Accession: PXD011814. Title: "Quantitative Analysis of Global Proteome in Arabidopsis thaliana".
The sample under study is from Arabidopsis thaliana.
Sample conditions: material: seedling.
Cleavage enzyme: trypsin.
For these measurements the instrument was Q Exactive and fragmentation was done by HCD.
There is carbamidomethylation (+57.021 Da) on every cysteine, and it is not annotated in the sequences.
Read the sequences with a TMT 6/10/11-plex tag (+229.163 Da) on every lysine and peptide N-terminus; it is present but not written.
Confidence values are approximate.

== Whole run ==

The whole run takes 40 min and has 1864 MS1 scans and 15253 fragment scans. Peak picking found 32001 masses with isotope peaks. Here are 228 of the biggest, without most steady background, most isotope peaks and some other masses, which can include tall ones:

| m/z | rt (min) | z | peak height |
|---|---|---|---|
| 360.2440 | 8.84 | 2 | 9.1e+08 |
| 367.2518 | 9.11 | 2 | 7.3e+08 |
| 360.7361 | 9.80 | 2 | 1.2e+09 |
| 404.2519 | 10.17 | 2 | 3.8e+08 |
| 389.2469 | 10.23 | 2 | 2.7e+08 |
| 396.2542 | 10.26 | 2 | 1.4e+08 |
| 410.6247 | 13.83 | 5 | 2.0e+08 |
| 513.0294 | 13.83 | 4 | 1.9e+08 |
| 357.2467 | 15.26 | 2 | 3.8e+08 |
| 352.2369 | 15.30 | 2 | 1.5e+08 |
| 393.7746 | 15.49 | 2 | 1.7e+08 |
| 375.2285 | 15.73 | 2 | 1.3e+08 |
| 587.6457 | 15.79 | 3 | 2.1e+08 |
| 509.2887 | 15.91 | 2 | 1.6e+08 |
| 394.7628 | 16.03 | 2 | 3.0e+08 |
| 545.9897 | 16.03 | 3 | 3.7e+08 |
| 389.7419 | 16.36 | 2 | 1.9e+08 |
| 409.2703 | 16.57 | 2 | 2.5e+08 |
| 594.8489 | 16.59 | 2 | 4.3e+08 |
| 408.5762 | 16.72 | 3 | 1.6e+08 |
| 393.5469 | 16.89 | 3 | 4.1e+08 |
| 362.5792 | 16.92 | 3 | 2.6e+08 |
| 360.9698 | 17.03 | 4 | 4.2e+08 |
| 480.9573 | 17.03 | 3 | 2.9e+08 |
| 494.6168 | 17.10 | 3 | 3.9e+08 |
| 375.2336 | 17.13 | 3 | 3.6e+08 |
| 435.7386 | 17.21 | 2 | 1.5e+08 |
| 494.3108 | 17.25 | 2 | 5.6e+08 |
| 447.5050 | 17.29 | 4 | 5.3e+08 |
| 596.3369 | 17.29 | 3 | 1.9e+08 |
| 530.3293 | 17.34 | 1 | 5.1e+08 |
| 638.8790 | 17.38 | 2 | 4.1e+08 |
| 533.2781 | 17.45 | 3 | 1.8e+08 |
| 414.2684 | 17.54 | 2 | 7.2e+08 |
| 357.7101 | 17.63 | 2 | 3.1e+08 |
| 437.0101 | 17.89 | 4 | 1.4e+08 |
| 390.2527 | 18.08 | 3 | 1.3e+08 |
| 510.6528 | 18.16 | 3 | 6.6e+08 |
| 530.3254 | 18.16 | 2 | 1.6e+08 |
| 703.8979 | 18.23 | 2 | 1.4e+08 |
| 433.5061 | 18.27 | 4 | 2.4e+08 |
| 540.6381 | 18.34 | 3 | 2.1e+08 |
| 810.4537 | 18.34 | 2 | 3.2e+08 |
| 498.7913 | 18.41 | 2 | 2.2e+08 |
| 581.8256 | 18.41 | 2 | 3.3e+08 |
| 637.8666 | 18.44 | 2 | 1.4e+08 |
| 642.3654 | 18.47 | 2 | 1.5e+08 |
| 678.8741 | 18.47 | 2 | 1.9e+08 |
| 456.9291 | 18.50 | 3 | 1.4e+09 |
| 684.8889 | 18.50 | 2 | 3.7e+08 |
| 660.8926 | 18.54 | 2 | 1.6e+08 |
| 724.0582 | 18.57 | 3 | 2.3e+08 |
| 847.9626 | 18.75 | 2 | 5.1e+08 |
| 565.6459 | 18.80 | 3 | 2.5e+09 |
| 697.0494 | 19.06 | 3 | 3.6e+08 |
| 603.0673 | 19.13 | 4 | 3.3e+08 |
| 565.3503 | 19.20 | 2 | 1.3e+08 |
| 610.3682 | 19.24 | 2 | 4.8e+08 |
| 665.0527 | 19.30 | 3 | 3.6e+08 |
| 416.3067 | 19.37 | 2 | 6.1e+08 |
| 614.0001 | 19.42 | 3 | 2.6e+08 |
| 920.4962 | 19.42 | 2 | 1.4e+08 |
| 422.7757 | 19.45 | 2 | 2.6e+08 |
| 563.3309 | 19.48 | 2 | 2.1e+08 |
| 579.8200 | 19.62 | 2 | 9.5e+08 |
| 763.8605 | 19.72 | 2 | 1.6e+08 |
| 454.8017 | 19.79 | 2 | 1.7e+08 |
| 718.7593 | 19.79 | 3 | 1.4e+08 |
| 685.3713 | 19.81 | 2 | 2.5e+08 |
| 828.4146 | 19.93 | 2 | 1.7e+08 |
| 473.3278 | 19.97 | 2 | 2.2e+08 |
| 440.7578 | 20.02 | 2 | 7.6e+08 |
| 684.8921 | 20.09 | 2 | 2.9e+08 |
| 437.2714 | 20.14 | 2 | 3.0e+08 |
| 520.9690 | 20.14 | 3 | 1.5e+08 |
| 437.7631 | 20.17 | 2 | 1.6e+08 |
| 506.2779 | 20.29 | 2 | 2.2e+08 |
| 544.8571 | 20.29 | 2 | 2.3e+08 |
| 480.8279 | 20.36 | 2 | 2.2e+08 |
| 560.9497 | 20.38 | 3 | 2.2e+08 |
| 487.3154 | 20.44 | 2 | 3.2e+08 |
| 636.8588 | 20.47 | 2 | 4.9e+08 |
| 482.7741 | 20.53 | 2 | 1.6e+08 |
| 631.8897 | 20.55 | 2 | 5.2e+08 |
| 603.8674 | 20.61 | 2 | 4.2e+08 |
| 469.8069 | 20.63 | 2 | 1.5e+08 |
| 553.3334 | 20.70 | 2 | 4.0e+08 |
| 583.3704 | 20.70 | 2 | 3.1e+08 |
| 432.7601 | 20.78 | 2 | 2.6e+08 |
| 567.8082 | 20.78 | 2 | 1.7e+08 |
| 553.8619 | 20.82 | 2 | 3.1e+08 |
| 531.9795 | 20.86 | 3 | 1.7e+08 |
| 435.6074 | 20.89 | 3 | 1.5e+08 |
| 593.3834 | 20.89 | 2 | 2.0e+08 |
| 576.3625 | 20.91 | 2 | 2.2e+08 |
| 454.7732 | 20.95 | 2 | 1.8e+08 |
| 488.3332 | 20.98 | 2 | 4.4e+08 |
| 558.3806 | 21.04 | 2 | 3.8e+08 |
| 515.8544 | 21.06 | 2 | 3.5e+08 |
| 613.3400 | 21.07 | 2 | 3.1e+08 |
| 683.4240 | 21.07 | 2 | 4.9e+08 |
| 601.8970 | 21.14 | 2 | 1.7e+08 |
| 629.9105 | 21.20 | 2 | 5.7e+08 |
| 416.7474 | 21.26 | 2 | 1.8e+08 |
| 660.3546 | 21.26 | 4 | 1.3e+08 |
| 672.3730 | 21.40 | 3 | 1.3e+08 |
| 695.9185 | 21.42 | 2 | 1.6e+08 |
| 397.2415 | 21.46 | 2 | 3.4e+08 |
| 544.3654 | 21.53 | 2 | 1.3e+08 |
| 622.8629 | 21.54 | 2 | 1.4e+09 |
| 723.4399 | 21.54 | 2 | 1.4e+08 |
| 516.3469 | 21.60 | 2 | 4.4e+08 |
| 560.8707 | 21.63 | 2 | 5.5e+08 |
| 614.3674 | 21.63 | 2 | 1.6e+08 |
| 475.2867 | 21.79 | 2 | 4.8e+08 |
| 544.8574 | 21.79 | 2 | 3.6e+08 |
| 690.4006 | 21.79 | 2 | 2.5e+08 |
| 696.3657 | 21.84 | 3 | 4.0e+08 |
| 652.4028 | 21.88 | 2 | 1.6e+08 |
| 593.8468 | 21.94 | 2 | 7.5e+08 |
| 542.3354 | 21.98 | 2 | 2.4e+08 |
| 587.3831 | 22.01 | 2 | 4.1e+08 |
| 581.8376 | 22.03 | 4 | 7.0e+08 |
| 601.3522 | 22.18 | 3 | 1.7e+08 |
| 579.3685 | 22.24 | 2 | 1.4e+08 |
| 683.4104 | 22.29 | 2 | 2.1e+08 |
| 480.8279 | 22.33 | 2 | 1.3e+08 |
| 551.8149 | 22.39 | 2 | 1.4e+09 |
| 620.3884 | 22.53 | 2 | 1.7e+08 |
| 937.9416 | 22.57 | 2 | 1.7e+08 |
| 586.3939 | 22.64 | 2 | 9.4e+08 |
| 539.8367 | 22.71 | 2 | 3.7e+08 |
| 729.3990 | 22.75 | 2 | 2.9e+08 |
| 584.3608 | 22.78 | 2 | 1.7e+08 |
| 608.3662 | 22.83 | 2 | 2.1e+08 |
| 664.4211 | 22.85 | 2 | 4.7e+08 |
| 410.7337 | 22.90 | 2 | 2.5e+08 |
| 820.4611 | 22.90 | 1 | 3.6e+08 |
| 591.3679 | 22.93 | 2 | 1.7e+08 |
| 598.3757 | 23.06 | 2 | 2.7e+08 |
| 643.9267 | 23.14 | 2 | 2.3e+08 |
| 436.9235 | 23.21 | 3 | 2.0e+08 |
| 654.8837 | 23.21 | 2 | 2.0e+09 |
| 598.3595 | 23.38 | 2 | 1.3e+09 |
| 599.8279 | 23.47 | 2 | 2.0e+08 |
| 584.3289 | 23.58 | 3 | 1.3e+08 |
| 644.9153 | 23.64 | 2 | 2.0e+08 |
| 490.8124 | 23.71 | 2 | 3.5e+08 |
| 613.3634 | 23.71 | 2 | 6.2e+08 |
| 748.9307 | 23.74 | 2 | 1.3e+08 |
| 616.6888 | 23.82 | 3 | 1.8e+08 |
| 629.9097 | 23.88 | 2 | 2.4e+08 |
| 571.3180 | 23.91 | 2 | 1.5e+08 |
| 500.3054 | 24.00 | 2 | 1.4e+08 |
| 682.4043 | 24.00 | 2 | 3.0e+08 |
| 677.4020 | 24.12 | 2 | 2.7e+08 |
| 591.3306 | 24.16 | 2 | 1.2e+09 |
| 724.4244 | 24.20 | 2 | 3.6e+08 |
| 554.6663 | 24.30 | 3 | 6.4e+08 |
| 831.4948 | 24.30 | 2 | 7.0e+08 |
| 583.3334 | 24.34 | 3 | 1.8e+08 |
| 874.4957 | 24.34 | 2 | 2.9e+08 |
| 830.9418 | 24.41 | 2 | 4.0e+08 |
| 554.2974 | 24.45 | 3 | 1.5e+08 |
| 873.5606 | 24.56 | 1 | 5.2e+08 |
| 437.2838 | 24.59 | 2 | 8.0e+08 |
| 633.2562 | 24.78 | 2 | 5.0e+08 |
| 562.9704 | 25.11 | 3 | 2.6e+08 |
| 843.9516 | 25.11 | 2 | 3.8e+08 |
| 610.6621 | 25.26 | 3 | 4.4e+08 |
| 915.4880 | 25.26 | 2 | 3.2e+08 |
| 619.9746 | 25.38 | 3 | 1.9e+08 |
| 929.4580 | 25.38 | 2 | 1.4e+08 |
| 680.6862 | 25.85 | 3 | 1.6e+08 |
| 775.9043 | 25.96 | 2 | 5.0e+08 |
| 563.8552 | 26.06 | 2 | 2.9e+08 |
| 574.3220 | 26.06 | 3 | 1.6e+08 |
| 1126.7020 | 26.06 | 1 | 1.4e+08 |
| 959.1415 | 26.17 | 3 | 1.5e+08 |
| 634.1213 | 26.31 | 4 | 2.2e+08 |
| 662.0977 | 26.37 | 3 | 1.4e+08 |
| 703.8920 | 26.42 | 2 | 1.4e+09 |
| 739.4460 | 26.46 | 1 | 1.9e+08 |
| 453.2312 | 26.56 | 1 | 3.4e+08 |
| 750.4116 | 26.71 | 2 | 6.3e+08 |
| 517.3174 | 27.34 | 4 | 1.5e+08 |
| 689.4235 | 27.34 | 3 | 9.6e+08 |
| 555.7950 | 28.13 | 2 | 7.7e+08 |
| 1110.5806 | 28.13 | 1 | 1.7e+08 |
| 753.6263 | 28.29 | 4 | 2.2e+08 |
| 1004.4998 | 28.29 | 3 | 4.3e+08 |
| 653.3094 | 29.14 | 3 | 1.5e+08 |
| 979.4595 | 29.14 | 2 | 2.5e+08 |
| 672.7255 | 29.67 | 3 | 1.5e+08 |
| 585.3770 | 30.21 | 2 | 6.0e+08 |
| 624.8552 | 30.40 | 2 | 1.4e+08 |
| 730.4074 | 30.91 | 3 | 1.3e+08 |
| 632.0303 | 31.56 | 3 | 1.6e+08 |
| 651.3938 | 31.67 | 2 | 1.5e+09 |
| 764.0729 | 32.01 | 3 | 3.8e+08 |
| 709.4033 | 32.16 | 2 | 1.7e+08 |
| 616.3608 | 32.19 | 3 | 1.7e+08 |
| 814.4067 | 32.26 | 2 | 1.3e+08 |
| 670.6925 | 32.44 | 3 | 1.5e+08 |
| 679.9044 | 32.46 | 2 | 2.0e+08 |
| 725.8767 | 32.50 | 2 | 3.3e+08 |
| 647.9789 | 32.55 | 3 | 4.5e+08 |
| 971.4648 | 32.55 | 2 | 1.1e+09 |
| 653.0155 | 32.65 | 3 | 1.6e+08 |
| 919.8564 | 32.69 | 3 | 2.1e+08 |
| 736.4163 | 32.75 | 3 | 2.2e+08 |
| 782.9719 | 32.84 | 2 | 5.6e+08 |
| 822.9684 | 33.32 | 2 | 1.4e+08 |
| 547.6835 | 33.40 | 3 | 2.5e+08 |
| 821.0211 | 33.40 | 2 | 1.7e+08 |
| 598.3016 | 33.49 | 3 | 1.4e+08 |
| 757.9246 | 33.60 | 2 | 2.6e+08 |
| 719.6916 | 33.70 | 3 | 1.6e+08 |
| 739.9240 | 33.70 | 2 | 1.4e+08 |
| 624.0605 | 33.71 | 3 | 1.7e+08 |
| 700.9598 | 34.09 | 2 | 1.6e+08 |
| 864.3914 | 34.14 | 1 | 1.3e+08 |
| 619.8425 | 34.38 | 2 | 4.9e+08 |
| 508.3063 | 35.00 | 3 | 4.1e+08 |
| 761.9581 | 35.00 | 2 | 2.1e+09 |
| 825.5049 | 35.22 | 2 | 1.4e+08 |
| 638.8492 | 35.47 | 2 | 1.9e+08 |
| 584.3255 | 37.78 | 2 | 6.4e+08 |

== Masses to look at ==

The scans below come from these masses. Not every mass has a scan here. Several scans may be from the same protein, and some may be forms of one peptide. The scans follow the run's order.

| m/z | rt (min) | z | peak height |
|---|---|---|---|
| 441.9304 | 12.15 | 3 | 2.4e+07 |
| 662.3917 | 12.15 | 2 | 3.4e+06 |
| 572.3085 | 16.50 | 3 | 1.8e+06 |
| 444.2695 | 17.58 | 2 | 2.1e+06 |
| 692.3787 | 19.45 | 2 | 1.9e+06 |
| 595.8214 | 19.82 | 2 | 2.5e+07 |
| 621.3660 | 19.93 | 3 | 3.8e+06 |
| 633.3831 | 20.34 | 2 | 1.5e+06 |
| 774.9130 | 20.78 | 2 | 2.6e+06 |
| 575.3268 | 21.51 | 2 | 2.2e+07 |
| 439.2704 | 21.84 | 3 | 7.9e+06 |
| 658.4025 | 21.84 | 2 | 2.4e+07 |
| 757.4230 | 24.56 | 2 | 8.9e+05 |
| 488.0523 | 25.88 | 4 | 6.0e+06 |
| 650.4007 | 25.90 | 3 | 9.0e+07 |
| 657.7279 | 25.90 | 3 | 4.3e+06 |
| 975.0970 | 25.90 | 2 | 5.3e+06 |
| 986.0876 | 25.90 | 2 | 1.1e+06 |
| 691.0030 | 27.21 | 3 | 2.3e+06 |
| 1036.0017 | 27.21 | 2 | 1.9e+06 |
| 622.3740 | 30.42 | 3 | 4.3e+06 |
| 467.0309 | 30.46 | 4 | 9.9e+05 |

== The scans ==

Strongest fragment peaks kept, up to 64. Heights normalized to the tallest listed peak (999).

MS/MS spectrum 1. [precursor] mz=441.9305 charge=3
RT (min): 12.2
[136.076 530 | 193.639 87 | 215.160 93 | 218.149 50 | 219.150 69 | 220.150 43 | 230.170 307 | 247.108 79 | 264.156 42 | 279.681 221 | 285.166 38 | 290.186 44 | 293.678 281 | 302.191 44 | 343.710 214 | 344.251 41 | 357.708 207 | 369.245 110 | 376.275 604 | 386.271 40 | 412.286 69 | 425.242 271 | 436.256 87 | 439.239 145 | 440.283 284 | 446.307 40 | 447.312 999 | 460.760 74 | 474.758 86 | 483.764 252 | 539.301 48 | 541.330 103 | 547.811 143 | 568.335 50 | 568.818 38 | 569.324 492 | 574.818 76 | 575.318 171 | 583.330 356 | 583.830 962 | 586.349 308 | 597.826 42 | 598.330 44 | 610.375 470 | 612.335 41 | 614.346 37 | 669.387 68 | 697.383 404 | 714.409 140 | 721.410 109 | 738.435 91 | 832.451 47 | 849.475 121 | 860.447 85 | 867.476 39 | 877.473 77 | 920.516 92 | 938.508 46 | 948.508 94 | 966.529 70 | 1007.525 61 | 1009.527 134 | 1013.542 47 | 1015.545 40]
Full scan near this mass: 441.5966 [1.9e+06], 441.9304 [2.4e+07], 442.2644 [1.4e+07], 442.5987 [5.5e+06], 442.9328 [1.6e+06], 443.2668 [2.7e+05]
Fragment annotation: 376.275 is y1 +K | 447.312 is y2 +A | 610.375 is y3 +Y | 738.435 is y4 +Q | 867.476 is y5 +E | 938.508 is y6 +A | 386.271 is b1 +R | 193.639 is b1++ | 586.349 is b3 +AE | 293.678 is b3++ | 714.409 is b4 +Q | 357.708 is b4++ | 877.473 is b5 +Y | 439.239 is b5++ | 948.508 is b6 +A | 474.758 is b6++ | 721.410 is y4-NH3 | 460.760 is y6-H2O++ | 440.283 is b2-NH3 | 220.150 is b2-H2O++ | 568.335 is b3-H2O | 569.324 is b3-NH3 | 285.166 is b3-NH3++ | 697.383 is b4-NH3 | 860.447 is b5-NH3 | 849.475 is a5 | 920.516 is a6 | 436.256 is precursor-NH3+++ | 136.076 is Imm-Y | 230.170 is tag ion
Possible sequences:
1. RAEQYAK	0.99
Protein: Large ribosomal subunit protein uL30x (RPL7C, P60039)

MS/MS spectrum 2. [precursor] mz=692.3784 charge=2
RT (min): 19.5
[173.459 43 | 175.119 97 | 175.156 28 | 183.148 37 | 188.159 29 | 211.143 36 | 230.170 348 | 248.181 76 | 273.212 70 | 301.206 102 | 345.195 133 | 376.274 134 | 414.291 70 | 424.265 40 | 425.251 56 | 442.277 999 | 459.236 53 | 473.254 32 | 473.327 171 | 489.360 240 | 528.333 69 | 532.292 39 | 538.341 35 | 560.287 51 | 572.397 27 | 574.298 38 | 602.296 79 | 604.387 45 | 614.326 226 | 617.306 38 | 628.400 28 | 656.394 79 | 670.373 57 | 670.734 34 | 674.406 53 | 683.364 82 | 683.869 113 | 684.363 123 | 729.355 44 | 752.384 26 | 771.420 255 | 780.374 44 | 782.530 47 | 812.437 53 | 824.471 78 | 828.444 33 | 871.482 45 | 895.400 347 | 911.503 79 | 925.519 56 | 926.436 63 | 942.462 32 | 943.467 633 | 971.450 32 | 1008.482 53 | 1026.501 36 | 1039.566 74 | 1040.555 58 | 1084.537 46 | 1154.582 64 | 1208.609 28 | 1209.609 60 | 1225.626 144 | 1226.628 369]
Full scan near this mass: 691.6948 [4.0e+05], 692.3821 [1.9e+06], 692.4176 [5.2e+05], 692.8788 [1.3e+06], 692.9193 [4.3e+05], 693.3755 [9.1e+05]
Fragment annotation: 376.274 is y1 +K | 489.360 is y2 +L | 604.387 is y3 +D | 824.471 is y5 +GY | 925.519 is y6 +T | 1039.566 is y7 +N | 345.195 is b1 +D | 459.236 is b2 +N | 560.287 is b3 +T | 617.306 is b4 +G | 780.374 is b5 +Y | 895.400 is b6 +D | 1008.482 is b7 +L | 532.292 is a3 | 683.869 is precursor-NH3++ | 230.170 is tag ion
Possible sequences:
1. DNTGYDLK	0.99
Protein: D-2-hydroxyglutarate dehydrogenase, mitochondrial (D2HGDH, O23240)
Another precursor seems to contribute: DQEPIVPK, charge 2, m/z 692.42; its peaks: 473.254 is b2 | 473.327 is y2 | 572.397 is y3 | 602.296 is b3 | 782.530 is y5 | 812.437 is b5 | 911.503 is b6

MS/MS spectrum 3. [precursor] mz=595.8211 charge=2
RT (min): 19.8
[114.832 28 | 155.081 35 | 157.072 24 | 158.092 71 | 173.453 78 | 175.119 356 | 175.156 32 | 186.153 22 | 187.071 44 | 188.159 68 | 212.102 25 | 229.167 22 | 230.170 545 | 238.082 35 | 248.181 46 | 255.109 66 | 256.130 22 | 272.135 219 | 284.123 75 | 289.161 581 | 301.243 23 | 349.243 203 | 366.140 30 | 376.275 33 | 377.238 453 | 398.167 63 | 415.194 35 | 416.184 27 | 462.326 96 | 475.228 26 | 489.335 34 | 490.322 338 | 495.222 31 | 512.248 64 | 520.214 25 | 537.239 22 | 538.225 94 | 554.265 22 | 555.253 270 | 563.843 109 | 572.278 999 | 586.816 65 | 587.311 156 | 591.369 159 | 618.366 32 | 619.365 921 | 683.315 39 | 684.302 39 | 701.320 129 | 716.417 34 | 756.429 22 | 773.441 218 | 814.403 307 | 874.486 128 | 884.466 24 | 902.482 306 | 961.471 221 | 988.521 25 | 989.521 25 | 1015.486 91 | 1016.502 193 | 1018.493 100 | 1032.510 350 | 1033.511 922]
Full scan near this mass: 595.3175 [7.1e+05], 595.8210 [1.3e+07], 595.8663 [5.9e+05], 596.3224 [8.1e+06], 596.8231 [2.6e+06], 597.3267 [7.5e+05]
Fragment annotation: 175.119 is y1 +R | 289.161 is y2 +N | 475.228 is y4 +GE | 572.278 is y5 +P | 701.320 is y6 +E | 814.403 is y7 +I | 377.238 is b1 +F | 490.322 is b2 +I | 619.365 is b3 +E | 716.417 is b4 +P | 773.441 is b5 +G | 902.482 is b6 +E | 158.092 is y1-NH3 | 272.135 is y2-NH3 | 554.265 is y5-H2O | 555.253 is y5-NH3 | 683.315 is y6-H2O | 884.466 is b6-H2O | 349.243 is a1 | 462.326 is a2 | 591.369 is a3 | 874.486 is a6 | 586.816 is precursor-H2O++ | 587.311 is precursor-NH3++ | 155.081 is internal PG | 187.071 is internal GE | 284.123 is internal EPG | 398.167 is internal PGEN | 230.170 is tag ion
Possible sequences:
1. FIEPGENR	0.99
Protein: 3-isopropylmalate dehydratase small subunit 2 (SSU2, Q9ZW84)

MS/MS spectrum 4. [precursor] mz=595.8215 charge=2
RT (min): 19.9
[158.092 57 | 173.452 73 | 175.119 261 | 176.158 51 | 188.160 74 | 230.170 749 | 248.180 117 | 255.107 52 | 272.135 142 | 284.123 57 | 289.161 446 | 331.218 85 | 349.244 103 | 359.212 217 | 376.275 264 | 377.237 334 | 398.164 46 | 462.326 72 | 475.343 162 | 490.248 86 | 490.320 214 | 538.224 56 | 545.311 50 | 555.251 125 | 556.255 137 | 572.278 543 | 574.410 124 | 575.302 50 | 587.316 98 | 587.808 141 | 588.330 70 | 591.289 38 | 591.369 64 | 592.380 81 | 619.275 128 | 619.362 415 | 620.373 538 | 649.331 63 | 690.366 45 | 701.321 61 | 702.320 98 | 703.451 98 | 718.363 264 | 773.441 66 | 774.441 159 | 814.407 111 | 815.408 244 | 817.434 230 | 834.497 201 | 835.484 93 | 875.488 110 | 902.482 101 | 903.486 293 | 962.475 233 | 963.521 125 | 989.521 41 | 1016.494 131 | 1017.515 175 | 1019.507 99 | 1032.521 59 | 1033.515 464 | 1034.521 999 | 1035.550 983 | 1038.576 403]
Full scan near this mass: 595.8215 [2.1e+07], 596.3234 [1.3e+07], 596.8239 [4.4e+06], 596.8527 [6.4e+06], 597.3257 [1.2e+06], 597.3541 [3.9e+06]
Same precursor as scan 3 and at about the same time. Recurring here: that scan's b3, b5, b6, y1, y2, y5, y6 and y7.
Fragment annotation: 175.119 is y1 +R | 289.161 is y2 +N | 572.278 is y5 +PGE | 701.321 is y6 +E | 814.407 is y7 +I | 377.237 is b1 +F | 490.320 is b2 +I | 619.362 is b3 +E | 773.441 is b5 +PG | 902.482 is b6 +E | 158.092 is y1-NH3 | 272.135 is y2-NH3 | 555.251 is y5-NH3 | 349.244 is a1 | 462.326 is a2 | 591.369 is a3 | 587.316 is precursor-NH3++ | 284.123 is internal EPG | 398.164 is internal PGEN | 230.170 is tag ion
Possible sequences:
1. FIEPGENR	0.99
Protein: 3-isopropylmalate dehydratase small subunit 2 (SSU2, Q9ZW84)

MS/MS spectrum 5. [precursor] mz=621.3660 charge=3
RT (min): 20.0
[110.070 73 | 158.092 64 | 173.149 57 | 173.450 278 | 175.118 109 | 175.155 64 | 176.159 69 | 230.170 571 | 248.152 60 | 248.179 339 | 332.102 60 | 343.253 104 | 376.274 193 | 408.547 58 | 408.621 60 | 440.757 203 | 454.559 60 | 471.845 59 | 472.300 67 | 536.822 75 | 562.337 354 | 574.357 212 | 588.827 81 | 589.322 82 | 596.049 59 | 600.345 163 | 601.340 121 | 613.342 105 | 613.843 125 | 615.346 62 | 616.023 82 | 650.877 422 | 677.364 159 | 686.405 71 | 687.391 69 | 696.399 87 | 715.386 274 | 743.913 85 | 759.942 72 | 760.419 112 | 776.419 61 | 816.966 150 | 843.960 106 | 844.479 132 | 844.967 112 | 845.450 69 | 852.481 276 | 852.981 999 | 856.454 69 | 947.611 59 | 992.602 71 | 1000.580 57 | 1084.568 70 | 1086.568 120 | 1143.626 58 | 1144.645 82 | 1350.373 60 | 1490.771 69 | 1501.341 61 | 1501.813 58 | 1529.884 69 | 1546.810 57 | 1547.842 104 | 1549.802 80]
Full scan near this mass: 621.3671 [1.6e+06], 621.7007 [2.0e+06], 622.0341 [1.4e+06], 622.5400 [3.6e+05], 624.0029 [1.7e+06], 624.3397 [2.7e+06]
Fragment annotation: 376.274 is y1 +K | 562.337 is y3 +GE | 677.364 is y4 +D | 574.357 is y6++ +KL | 760.419 is y9++ +EQD | 343.253 is b1 +L | 472.300 is b2 +E | 715.386 is b4 +QD | 536.822 is b5++ +K | 650.877 is b7++ +LD | 743.913 is b9++ +GE | 687.391 is y8-NH3++ | 1501.813 is y9-H2O | 230.170 is tag ion
Possible sequences:
1. LEQDKLDGEK	0.99
Protein: hypothetical protein (AT9943_LOCUS18336, A0A7G2FCE1)

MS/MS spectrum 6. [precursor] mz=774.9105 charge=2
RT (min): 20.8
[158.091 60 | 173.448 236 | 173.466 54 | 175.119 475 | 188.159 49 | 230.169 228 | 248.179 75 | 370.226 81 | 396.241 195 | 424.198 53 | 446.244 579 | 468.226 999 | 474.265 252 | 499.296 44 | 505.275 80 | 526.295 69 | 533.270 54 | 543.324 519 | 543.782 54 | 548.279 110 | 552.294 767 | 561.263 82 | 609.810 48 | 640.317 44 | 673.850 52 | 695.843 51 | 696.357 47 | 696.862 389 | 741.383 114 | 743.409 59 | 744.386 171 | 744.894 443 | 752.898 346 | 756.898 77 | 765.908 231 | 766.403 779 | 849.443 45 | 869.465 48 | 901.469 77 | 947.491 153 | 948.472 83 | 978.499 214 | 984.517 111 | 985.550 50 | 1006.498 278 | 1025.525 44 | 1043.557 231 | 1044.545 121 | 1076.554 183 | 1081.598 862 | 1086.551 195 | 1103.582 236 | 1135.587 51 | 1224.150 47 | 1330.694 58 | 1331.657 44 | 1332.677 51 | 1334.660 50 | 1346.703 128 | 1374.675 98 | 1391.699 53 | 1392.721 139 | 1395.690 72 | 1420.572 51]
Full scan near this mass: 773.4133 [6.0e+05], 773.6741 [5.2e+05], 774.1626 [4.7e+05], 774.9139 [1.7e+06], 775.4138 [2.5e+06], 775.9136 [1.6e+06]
Fragment annotation: none
Possible sequences: none found

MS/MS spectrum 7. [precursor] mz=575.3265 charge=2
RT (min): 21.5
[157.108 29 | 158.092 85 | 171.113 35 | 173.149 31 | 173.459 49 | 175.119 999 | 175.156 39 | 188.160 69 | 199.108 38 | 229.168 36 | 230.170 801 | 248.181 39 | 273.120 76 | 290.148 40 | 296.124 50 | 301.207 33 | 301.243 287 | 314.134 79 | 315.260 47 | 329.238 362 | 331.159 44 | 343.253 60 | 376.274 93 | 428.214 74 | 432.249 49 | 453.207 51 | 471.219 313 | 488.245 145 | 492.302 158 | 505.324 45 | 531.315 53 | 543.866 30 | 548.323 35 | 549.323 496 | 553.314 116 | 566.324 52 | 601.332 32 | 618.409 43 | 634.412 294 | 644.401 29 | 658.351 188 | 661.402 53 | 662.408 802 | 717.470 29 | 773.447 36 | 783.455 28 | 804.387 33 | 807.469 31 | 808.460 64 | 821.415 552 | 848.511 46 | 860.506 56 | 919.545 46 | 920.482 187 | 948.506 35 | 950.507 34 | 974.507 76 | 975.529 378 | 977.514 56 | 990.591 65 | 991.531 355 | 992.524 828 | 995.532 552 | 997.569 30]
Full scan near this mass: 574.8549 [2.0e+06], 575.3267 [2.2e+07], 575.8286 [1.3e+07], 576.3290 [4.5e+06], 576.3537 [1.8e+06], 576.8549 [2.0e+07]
Fragment annotation: 175.119 is y1 +R | 290.148 is y2 +D | 488.245 is y4 +PT | 601.332 is y5 +L | 658.351 is y6 +G | 821.415 is y7 +Y | 329.238 is b1 +V | 492.302 is b2 +Y | 549.323 is b3 +G | 662.408 is b4 +L | 860.506 is b6 +PT | 975.529 is b7 +D | 157.108 is y1-H2O | 158.092 is y1-NH3 | 273.120 is y2-NH3 | 471.219 is y4-NH3 | 804.387 is y7-NH3 | 531.315 is b3-H2O | 644.401 is b4-H2O | 301.243 is a1 | 634.412 is a4 | 566.324 is precursor-H2O++ | 171.113 is internal GL | 199.108 is internal PT | 296.124 is internal PTD-H2O | 314.134 is internal PTD | 230.170 is tag ion
Possible sequences:
1. VYGLPTDR	0.99
Protein: Alanine--tRNA ligase (ALATS, P36428)

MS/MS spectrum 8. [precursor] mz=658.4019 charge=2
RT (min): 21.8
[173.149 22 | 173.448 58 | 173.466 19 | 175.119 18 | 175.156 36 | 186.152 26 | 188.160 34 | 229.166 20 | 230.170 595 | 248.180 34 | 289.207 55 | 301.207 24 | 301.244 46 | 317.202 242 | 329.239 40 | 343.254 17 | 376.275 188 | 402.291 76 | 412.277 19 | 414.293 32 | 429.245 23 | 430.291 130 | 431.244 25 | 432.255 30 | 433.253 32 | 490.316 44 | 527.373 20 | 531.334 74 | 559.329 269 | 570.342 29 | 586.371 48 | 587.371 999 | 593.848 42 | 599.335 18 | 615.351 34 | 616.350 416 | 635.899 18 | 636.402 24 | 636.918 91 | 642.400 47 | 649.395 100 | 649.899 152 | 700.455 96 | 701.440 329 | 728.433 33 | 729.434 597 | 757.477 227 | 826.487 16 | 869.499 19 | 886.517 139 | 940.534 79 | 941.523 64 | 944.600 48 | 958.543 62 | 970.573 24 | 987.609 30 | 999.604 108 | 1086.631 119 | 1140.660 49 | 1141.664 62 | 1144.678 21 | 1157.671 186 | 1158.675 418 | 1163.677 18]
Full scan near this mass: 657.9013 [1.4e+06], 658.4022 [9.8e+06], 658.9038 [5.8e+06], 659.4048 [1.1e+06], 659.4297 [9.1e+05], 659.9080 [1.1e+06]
Fragment annotation: 376.275 is y1 +K | 490.316 is y2 +N | 587.371 is y3 +P | 700.455 is y4 +L | 757.477 is y5 +G | 886.517 is y6 +E | 999.604 is y7 +L | 317.202 is b1 +S | 559.329 is b3 +LE | 616.350 is b4 +G | 729.434 is b5 +L | 826.487 is b6 +P | 940.534 is b7 +N | 570.342 is y3-NH3 | 869.499 is y6-NH3 | 412.277 is b2-H2O | 289.207 is a1 | 402.291 is a2 | 531.334 is a3 | 701.440 is a5 | 649.395 is precursor-H2O++ | 230.170 is tag ion | 649.899 is precursor-H2O++ M+1
Possible sequences:
1. SLEGLPNK	0.99
Protein: Coenzyme Q-binding protein COQ10 START domain-containing protein (At4g01883, A0A5S9XPB8)

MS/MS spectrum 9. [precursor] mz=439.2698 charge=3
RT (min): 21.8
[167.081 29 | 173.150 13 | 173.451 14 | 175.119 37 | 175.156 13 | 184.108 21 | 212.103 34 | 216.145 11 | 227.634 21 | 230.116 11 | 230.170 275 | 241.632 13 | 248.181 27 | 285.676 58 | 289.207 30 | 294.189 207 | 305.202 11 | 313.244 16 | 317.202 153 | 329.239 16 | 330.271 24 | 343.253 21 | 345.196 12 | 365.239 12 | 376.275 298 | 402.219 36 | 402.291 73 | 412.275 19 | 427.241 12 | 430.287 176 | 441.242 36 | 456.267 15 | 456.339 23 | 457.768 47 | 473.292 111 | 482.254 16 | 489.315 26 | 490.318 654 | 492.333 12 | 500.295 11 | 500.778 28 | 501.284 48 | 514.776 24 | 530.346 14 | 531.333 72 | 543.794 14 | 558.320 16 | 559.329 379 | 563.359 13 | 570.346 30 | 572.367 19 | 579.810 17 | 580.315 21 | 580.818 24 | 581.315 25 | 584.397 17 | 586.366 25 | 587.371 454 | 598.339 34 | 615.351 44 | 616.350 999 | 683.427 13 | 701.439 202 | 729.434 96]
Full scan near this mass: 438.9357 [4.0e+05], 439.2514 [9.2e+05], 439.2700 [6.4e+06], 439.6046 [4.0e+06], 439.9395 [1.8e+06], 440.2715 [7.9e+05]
The same neutral mass as scan 8, in a different charge state and at about the same time. Shared peaks include that scan's b1, b3, b4, b5, y1, y2 and y3.
Fragment annotation: 376.275 is y1 +K | 490.318 is y2 +N | 587.371 is y3 +P | 294.189 is y3++ | 317.202 is b1 +S | 430.287 is b2 +L | 559.329 is b3 +E | 616.350 is b4 +G | 729.434 is b5 +L | 473.292 is y2-NH3 | 570.346 is y3-NH3 | 285.676 is y3-NH3++ | 683.427 is y4-NH3 | 412.275 is b2-H2O | 598.339 is b4-H2O | 289.207 is a1 | 402.291 is a2 | 531.333 is a3 | 701.439 is a5 | 184.108 is internal PN-CO | 212.103 is internal PN | 230.170 is tag ion
Possible sequences:
1. SLEGLPNK	0.99
Protein: Coenzyme Q-binding protein COQ10 START domain-containing protein (At4g01883, A0A5S9XPB8)

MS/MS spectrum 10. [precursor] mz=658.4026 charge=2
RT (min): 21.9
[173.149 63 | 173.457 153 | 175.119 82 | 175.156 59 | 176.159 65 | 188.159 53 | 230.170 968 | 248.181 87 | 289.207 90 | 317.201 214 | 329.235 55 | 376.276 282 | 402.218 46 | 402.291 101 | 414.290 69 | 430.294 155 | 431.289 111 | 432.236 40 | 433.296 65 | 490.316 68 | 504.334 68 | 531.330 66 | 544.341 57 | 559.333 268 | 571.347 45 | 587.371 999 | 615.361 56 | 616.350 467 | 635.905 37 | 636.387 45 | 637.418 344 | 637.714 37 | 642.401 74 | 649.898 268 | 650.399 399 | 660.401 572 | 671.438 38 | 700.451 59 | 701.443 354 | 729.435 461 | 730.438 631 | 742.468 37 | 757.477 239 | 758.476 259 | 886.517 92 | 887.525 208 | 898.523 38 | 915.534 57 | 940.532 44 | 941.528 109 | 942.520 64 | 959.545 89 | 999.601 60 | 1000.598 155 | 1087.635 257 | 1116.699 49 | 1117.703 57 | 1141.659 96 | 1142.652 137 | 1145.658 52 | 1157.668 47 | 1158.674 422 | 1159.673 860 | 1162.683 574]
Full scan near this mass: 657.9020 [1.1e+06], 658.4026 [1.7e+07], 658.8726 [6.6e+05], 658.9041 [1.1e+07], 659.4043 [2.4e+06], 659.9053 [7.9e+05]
The same precursor as scan 8 and at about the same time. The peaks in common include that scan's b7, y1, y2, y3, y4, y5, y6 and y7.
Fragment annotation: 376.276 is y1 +K | 490.316 is y2 +N | 587.371 is y3 +P | 700.451 is y4 +L | 757.477 is y5 +G | 886.517 is y6 +E | 999.601 is y7 +L | 317.201 is b1 +S | 430.294 is b2 +L | 559.333 is b3 +E | 616.350 is b4 +G | 729.435 is b5 +L | 940.532 is b7 +PN | 289.207 is a1 | 402.291 is a2 | 531.330 is a3 | 701.443 is a5 | 649.898 is precursor-NH3++ | 230.170 is tag ion | 650.399 is precursor-NH3++ M+1
Possible sequences:
1. SLEGLPNK	0.99
Protein: Coenzyme Q-binding protein COQ10 START domain-containing protein (At4g01883, A0A5S9XPB8)

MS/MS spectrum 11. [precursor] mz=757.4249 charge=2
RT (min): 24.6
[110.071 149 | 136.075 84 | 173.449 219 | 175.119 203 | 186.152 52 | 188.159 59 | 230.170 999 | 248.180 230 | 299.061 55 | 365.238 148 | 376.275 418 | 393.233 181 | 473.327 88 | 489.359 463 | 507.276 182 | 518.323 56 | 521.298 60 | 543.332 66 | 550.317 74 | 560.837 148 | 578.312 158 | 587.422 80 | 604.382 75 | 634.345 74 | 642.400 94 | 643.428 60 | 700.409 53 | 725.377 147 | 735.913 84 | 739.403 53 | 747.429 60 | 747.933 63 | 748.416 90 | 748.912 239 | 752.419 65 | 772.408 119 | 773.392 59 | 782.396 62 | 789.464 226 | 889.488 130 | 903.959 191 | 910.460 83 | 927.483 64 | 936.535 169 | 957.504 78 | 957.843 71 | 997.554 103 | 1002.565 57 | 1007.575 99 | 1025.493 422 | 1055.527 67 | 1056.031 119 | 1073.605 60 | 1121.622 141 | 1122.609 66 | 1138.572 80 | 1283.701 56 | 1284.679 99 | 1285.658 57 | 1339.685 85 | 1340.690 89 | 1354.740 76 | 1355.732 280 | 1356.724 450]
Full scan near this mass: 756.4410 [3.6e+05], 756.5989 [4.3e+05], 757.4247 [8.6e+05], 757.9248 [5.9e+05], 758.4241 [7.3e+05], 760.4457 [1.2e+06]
Fragment annotation: 376.275 is y1 +K | 489.359 is y2 +I | 604.382 is y3 +D | 789.464 is y5 +GQ | 936.535 is y6 +F | 1007.575 is y7 +A | 1121.622 is y8 +N | 393.233 is b1 +Y | 507.276 is b2 +N | 578.312 is b3 +A | 725.377 is b4 +F | 782.396 is b5 +G | 910.460 is b6 +Q | 1025.493 is b7 +D | 1138.572 is b8 +I | 365.238 is a1 | 550.317 is a3 | 748.416 is precursor-H2O++ | 748.912 is precursor-NH3++ | 136.075 is Imm-Y | 230.170 is tag ion
Possible sequences:
1. YNAFGQDIK	0.99
Protein: a variant or close relative of Coenzyme Q-binding protein COQ10 START domain-containing protein (At4g01883, A0A5S9XPB8)

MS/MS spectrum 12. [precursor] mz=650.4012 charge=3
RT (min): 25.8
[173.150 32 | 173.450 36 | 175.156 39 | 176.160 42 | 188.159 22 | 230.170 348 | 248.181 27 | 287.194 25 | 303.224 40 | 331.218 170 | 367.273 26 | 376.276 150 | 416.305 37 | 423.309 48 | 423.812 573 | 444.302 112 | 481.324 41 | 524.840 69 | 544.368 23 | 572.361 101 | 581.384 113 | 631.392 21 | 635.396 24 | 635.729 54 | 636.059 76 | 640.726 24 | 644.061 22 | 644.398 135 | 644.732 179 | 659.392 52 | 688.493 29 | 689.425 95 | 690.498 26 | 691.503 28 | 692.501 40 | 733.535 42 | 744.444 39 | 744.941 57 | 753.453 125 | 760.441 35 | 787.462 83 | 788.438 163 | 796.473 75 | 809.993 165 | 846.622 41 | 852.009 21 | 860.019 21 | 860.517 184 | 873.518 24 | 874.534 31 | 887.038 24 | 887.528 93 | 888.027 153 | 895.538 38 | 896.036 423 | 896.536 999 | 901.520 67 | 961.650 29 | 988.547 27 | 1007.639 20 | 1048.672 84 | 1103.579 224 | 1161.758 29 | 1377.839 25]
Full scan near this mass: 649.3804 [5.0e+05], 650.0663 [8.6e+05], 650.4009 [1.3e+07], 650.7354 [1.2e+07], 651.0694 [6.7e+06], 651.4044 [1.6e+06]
Fragment annotation: 376.276 is y1 +K | 733.535 is y2 +K | 367.273 is y2++ | 846.622 is y3 +L | 423.812 is y3++ | 961.650 is y4 +D | 481.324 is y4++ | 1048.672 is y5 +S | 524.840 is y5++ | 1161.758 is y6 +I | 581.384 is y6++ | 1377.839 is y8 +SE | 689.425 is y8++ | 753.453 is y9++ +Q | 809.993 is y10++ +I | 331.218 is b1 +T | 444.302 is b2 +I | 572.361 is b3 +Q | 659.392 is b4 +S | 788.438 is b5 +E | 901.520 is b6 +I | 988.547 is b7 +S | 1103.579 is b8 +D | 787.462 is b10++ +LK | 744.444 is y9-H2O++ | 744.941 is y9-NH3++ | 303.224 is a1 | 416.305 is a2 | 544.368 is a3 | 760.441 is a5 | 644.398 is precursor-H2O+++ | 644.732 is precursor-NH3+++ | 230.170 is tag ion
Possible sequences:
1. TIQSEISDLKK	0.99
Protein: AT3g61870/F21F14_40 (F21F14.40, Q9M277)

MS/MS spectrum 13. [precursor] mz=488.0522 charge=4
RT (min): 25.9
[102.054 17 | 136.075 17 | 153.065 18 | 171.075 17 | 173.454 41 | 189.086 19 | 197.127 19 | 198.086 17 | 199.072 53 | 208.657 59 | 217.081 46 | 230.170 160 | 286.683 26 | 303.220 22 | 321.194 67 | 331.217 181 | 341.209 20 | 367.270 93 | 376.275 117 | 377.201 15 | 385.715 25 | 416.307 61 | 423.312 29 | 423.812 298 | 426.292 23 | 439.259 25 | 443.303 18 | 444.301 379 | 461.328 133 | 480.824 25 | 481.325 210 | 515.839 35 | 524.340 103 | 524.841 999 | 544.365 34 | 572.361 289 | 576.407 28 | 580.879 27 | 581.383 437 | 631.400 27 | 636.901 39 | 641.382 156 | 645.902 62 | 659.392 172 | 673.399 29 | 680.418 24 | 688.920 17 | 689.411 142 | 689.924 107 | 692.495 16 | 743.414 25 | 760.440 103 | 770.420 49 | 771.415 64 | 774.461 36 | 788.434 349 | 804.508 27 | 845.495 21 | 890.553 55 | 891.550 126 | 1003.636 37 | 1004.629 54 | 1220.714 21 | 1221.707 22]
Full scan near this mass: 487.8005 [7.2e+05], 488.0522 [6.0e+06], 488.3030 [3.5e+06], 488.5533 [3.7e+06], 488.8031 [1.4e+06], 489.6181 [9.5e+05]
The same neutral mass as scan 12, at another charge and at about the same time. Recurring here: scan 12's b4, b5, y1, y2++, y3++, y4++, y5++ and y6++.
Fragment annotation: 376.275 is y1 +K | 367.270 is y2++ +K | 423.812 is y3++ +L | 481.325 is y4++ +D | 524.841 is y5++ +S | 581.383 is y6++ +I | 645.902 is y7++ +E | 331.217 is b1 +T | 444.301 is b2 +I | 572.361 is b3 +Q | 659.392 is b4 +S | 788.434 is b5 +E | 515.839 is y5-H2O++ | 636.901 is y7-H2O++ | 680.418 is y8-H2O++ | 426.292 is b2-H2O | 641.382 is b4-H2O | 770.420 is b5-H2O | 771.415 is b5-NH3 | 303.220 is a1 | 416.307 is a2 | 544.365 is a3 | 631.400 is a4 | 760.440 is a5 | 189.086 is internal SE-CO | 199.072 is internal SE-H2O | 217.081 is internal SE | 102.054 is Imm-E | 230.170 is tag ion
Possible sequences:
1. TIQSEISDLKK	0.99
Protein: AT3g61870/F21F14_40 (F21F14.40, Q9M277)

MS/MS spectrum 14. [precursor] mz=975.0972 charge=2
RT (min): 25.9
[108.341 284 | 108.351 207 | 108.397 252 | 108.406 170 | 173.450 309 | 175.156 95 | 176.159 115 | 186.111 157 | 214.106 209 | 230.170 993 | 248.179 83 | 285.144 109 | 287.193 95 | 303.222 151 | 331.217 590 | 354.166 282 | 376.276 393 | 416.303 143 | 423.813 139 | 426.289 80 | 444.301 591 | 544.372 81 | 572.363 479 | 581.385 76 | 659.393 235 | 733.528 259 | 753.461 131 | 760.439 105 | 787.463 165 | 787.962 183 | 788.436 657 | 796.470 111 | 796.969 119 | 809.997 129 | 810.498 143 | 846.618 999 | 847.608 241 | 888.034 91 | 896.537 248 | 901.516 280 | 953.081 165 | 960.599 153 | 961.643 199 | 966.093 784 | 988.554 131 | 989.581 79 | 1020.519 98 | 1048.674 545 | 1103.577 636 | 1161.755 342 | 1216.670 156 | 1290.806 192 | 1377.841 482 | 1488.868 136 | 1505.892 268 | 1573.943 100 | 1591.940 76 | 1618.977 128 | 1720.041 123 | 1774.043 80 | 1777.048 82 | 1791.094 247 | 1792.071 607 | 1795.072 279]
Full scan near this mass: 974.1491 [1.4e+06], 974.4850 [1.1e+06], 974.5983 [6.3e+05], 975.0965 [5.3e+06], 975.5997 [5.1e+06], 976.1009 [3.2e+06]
The same neutral mass as scan 13, at another charge and at about the same time. The peaks in common include that scan's b1, b2, b3, b4, b5, y1 and y6++.
Fragment annotation: 376.276 is y1 +K | 733.528 is y2 +K | 846.618 is y3 +L | 961.643 is y4 +D | 1048.674 is y5 +S | 1161.755 is y6 +I | 581.385 is y6++ | 1290.806 is y7 +E | 1377.841 is y8 +S | 1505.892 is y9 +Q | 753.461 is y9++ | 1618.977 is y10 +I | 809.997 is y10++ | 331.217 is b1 +T | 444.301 is b2 +I | 572.363 is b3 +Q | 659.393 is b4 +S | 788.436 is b5 +E | 901.516 is b6 +I | 988.554 is b7 +S | 1103.577 is b8 +D | 1216.670 is b9 +L | 1573.943 is b10 +K | 787.463 is b10++ | 1488.868 is y9-NH3 | 426.289 is b2-H2O | 303.222 is a1 | 416.303 is a2 | 544.372 is a3 | 760.439 is a5 | 966.093 is precursor-H2O++ | 230.170 is tag ion | 787.962 is b10++ M+1 | 810.498 is y10++ M+1
Possible sequences:
1. TIQSEISDLKK	0.99
Protein: AT3g61870/F21F14_40 (F21F14.40, Q9M277)

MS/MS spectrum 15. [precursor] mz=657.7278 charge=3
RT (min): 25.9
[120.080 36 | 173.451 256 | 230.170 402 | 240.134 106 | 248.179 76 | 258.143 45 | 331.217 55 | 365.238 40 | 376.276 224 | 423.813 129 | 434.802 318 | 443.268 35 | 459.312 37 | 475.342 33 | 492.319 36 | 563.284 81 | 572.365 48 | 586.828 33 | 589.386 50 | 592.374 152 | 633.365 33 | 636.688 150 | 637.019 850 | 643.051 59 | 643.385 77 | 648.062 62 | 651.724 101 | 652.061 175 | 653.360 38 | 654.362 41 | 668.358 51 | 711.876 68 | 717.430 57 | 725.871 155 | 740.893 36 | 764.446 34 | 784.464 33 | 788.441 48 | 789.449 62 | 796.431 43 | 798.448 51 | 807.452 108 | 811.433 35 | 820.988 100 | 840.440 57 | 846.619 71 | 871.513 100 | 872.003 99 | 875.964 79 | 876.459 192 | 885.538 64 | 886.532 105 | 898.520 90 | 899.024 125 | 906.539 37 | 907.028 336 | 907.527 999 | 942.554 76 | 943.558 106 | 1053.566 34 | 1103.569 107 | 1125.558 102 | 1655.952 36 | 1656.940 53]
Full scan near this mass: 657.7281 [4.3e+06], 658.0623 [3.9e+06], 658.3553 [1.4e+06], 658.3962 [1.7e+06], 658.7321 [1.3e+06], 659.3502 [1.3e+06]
Against scan 12, the neutral mass is about 21.98 Da heavier. Shared peaks include scan 12's b1, b3, b5, y1, y3 and y3++. Shifted by that mass, divided by the ion's charge: that scan's b8 to 1125.558, b10++ to 798.448, y4++ to 492.319, y6++ to 592.374, y9++ to 764.446.
Fragment annotation: 376.276 is y1 +K | 846.619 is y3 +LK | 423.813 is y3++ | 492.319 is y4++ +D(+21.98) | 592.374 is y6++ +IS | 764.446 is y9++ +QSE | 820.988 is y10++ +I | 331.217 is b1 +T | 572.365 is b3 +IQ | 788.441 is b5 +SE | 1125.558 is b8 +ISD(+21.98) | 798.448 is b10++ +LK | 789.449 is b10-H2O++ | 651.724 is precursor-H2O+++ | 652.061 is precursor-NH3+++ | 230.170 is tag ion
Possible sequences:
1. TIQSEISDLKK with a sodium ion in place of a proton (+21.982 Da) (unlocalised)	0.90
Protein: AT3g61870/F21F14_40 (F21F14.40, Q9M277)

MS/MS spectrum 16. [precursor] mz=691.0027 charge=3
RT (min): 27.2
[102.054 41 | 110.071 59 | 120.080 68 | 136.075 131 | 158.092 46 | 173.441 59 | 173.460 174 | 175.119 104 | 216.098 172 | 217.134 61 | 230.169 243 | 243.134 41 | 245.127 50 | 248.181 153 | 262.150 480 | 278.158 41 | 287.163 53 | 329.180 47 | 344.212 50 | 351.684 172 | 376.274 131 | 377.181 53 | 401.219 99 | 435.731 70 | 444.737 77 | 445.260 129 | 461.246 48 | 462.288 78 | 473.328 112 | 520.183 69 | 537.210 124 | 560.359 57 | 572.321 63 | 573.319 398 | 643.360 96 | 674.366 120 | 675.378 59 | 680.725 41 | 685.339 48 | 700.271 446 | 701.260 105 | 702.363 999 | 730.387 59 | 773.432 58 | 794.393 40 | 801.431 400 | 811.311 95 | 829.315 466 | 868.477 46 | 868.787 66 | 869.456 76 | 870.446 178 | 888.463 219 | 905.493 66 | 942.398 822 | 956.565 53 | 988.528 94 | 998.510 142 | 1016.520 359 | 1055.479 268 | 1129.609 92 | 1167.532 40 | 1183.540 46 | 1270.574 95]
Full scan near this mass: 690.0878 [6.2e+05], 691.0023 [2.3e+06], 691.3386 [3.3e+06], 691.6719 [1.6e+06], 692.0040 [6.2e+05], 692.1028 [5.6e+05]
Fragment annotation: 175.119 is y1 +R | 262.150 is y2 +S | 377.181 is y3 +D | 537.210 is y4 +C | 700.271 is y5 +Y | 829.315 is y6 +E | 942.398 is y7 +L | 1055.479 is y8 +I | 1183.540 is y9 +Q | 1270.574 is y10 +S | 344.212 is b1 +N | 445.260 is b2 +T | 573.319 is b3 +Q | 702.363 is b4 +E | 801.431 is b5 +V | 888.463 is b6 +S | 1016.520 is b7 +Q | 1129.609 is b8 +I | 158.092 is y1-NH3 | 245.127 is y2-NH3 | 520.183 is y4-NH3 | 811.311 is y6-H2O | 870.446 is b6-H2O | 998.510 is b7-H2O | 674.366 is a4 | 773.432 is a5 | 988.528 is a7 | 216.098 is internal SQ | 243.134 is internal LE | 329.180 is internal SQI | 102.054 is Imm-E | 136.075 is Imm-Y | 230.169 is tag ion
Possible sequences:
1. NTQEVSQILEYCDSR	0.99
Protein: D-2-hydroxyglutarate dehydrogenase, mitochondrial (D2HGDH, O23240)

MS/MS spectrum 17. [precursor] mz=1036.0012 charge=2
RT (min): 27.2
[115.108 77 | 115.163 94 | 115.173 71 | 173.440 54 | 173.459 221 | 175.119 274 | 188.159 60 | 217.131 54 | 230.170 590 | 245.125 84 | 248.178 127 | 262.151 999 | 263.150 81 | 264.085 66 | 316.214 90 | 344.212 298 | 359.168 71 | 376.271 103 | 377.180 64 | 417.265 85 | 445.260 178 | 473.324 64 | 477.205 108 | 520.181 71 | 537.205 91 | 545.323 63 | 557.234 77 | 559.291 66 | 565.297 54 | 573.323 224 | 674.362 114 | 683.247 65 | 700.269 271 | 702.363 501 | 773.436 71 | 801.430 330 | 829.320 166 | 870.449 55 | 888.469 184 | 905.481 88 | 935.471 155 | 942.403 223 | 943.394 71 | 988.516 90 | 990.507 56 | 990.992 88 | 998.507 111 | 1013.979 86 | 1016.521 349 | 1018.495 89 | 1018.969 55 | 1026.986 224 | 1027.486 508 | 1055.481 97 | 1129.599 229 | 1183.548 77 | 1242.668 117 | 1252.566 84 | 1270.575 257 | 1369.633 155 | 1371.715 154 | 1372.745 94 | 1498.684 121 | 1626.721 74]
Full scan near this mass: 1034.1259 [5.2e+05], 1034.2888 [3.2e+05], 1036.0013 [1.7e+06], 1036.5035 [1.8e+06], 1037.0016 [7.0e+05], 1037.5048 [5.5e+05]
The same neutral mass as scan 16, in a different charge state and at about the same time. Recurring here: scan 16's y3, y4, y5, y6, y7, y8, y9 and y10.
Fragment annotation: 175.119 is y1 +R | 262.151 is y2 +S | 377.180 is y3 +D | 537.205 is y4 +C | 700.269 is y5 +Y | 829.320 is y6 +E | 942.403 is y7 +L | 1055.481 is y8 +I | 1183.548 is y9 +Q | 1270.575 is y10 +S | 1369.633 is y11 +V | 1498.684 is y12 +E | 1626.721 is y13 +Q | 344.212 is b1 +N | 445.260 is b2 +T | 573.323 is b3 +Q | 702.363 is b4 +E | 801.430 is b5 +V | 888.469 is b6 +S | 1016.521 is b7 +Q | 1129.599 is b8 +I | 1242.668 is b9 +L | 1371.715 is b10 +E | 245.125 is y2-NH3 | 359.168 is y3-H2O | 520.181 is y4-NH3 | 683.247 is y5-NH3 | 1252.566 is y10-H2O | 870.449 is b6-H2O | 998.507 is b7-H2O | 316.214 is a1 | 417.265 is a2 | 545.323 is a3 | 674.362 is a4 | 773.436 is a5 | 1026.986 is precursor-H2O++ | 1027.486 is precursor-NH3++ | 230.170 is tag ion
Possible sequences:
1. NTQEVSQILEYCDSR	0.99
Protein: D-2-hydroxyglutarate dehydrogenase, mitochondrial (D2HGDH, O23240)

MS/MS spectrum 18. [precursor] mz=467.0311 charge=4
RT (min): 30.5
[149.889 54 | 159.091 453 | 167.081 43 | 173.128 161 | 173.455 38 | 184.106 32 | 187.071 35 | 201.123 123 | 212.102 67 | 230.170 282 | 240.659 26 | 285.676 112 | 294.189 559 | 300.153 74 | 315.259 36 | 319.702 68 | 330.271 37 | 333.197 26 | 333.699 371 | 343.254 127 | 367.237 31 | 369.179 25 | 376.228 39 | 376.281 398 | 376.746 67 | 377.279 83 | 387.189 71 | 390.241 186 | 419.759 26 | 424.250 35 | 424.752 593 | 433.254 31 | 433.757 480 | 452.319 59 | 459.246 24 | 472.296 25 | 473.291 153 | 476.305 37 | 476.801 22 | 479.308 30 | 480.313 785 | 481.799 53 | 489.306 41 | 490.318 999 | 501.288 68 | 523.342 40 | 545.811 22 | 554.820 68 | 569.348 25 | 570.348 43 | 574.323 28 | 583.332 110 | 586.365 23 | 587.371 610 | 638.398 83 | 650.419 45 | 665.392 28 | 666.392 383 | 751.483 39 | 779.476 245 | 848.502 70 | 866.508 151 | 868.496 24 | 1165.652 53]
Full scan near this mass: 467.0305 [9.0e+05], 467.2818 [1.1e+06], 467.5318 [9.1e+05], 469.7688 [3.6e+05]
Compared with scan 10, this peptide measures about 549.30 Da heavier. The peaks in common include scan 10's y2 and y3. Moved by the same mass: that scan's b1 to 866.508 (b5 here), b4 to 1165.652 (b8 here).
Fragment annotation: 490.318 is y2 +NK | 587.371 is y3 +P | 294.189 is y3++ | 343.254 is b1 +I | 480.313 is b2 +H | 240.659 is b2++ | 666.392 is b3 +W | 333.699 is b3++ | 779.476 is b4 +I | 390.241 is b4++ | 866.508 is b5 +S | 433.757 is b5++ | 554.820 is b7++ +LE | 1165.652 is b8 +G | 583.332 is b8++ | 473.291 is y2-NH3 | 570.348 is y3-NH3 | 285.676 is y3-NH3++ | 848.502 is b5-H2O | 424.752 is b5-H2O++ | 545.811 is b7-H2O++ | 574.323 is b8-H2O++ | 315.259 is a1 | 452.319 is a2 | 638.398 is a3 | 751.483 is a4 | 173.128 is internal IS-CO | 184.106 is internal PN-CO | 187.071 is internal EG | 201.123 is internal IS | 212.102 is internal PN | 300.153 is internal LEG | 387.189 is internal SLEG | 159.091 is Imm-W | 230.170 is tag ion
Possible sequences:
1. IHWISLEGLPNK	0.99
Protein: Coenzyme Q-binding protein COQ10 START domain-containing protein (At4g01883, A0A5S9XPB8)

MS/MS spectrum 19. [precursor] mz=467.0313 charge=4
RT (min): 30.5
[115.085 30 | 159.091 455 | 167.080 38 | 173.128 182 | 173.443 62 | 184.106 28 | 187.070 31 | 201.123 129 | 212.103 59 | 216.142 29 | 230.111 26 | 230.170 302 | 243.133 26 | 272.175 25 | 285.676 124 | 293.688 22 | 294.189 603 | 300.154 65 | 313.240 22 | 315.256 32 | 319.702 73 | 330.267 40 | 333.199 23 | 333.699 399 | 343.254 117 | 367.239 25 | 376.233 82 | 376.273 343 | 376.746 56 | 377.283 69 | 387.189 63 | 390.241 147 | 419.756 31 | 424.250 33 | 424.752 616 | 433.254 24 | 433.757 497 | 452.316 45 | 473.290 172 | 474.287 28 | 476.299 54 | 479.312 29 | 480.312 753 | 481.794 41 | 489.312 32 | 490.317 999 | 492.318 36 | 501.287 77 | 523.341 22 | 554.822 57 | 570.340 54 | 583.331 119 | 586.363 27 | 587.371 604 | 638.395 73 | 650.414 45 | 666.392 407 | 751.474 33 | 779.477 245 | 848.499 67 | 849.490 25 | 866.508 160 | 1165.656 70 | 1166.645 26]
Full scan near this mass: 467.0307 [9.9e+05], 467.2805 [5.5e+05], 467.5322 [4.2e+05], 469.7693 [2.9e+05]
The same precursor as scan 18 and at about the same time. Recurring here: scan 18's b5, b5++, b7++, b8, b8++, y2, y3 and y3++.
Fragment annotation: 376.273 is y1 +K | 490.317 is y2 +N | 587.371 is y3 +P | 294.189 is y3++ | 343.254 is b1 +I | 480.312 is b2 +H | 666.392 is b3 +W | 333.699 is b3++ | 779.477 is b4 +I | 390.241 is b4++ | 866.508 is b5 +S | 433.757 is b5++ | 554.822 is b7++ +LE | 1165.656 is b8 +G | 583.331 is b8++ | 473.290 is y2-NH3 | 570.340 is y3-NH3 | 285.676 is y3-NH3++ | 848.499 is b5-H2O | 424.752 is b5-H2O++ | 315.256 is a1 | 452.316 is a2 | 638.395 is a3 | 173.128 is internal IS-CO | 184.106 is internal PN-CO | 187.070 is internal EG | 201.123 is internal IS | 212.103 is internal PN | 243.133 is internal LE | 300.154 is internal LEG | 387.189 is internal SLEG | 159.091 is Imm-W | 230.170 is tag ion
Possible sequences:
1. IHWISLEGLPNK	0.99
Protein: Coenzyme Q-binding protein COQ10 START domain-containing protein (At4g01883, A0A5S9XPB8)

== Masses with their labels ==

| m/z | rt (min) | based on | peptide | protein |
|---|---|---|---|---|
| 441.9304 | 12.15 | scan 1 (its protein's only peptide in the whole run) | RAEQYAK | RPL7C (rests on one peptide) |
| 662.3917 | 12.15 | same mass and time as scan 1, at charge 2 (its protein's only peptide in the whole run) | RAEQYAK | RPL7C (rests on one peptide) |
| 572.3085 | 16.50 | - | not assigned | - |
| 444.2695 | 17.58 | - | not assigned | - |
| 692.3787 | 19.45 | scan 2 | DNTGYDLK | D2HGDH |
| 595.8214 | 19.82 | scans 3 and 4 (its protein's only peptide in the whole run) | FIEPGENR | SSU2 (rests on one peptide) |
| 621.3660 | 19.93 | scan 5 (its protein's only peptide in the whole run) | LEQDKLDGEK | hypothetical protein (A0A7G2FCE1) (rests on one peptide) |
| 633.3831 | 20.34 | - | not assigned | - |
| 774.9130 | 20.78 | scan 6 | not assigned | - |
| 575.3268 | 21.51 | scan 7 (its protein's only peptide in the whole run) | VYGLPTDR | ALATS (rests on one peptide) |
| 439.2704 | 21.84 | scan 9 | SLEGLPNK | Coenzyme Q-binding protein COQ10 START domain-containing protein (A0A5S9XPB8) |
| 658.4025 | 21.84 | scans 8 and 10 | SLEGLPNK | Coenzyme Q-binding protein COQ10 START domain-containing protein (A0A5S9XPB8) |
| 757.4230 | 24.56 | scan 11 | YNAFGQDIK | a variant or close relative of Coenzyme Q-binding protein COQ10 START domain-containing protein (A0A5S9XPB8) |
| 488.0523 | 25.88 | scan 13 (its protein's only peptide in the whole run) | TIQSEISDLKK | F21F14.40 (rests on one peptide) |
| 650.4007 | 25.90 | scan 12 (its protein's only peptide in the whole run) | TIQSEISDLKK | F21F14.40 (rests on one peptide) |
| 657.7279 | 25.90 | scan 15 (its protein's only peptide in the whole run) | TIQSEISDLKK with a sodium ion in place of a proton (+21.982 Da) (unlocalised) | F21F14.40 (rests on one peptide) |
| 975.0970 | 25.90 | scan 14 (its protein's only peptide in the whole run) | TIQSEISDLKK | F21F14.40 (rests on one peptide) |
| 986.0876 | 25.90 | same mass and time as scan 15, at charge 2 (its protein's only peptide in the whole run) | TIQSEISDLKK with a sodium ion in place of a proton (+21.982 Da); the site is not settled | F21F14.40 (rests on one peptide) |
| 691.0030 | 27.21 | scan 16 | NTQEVSQILEYCDSR | D2HGDH |
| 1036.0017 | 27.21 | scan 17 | NTQEVSQILEYCDSR | D2HGDH |
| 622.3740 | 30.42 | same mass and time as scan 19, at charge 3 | IHWISLEGLPNK | Coenzyme Q-binding protein COQ10 START domain-containing protein (A0A5S9XPB8) |
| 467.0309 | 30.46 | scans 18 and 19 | IHWISLEGLPNK | Coenzyme Q-binding protein COQ10 START domain-containing protein (A0A5S9XPB8) |

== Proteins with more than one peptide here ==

- Scans 2, 16 and 17: 2 peptides of D-2-hydroxyglutarate dehydrogenase, mitochondrial (D2HGDH, O23240). These scans cover residues 142-156 and 279-286 of its 559 residues.
- Scans 8, 9, 10, 11, 18 and 19: 3 peptides of Coenzyme Q-binding protein COQ10 START domain-containing protein (At4g01883, A0A5S9XPB8) or of its close relatives.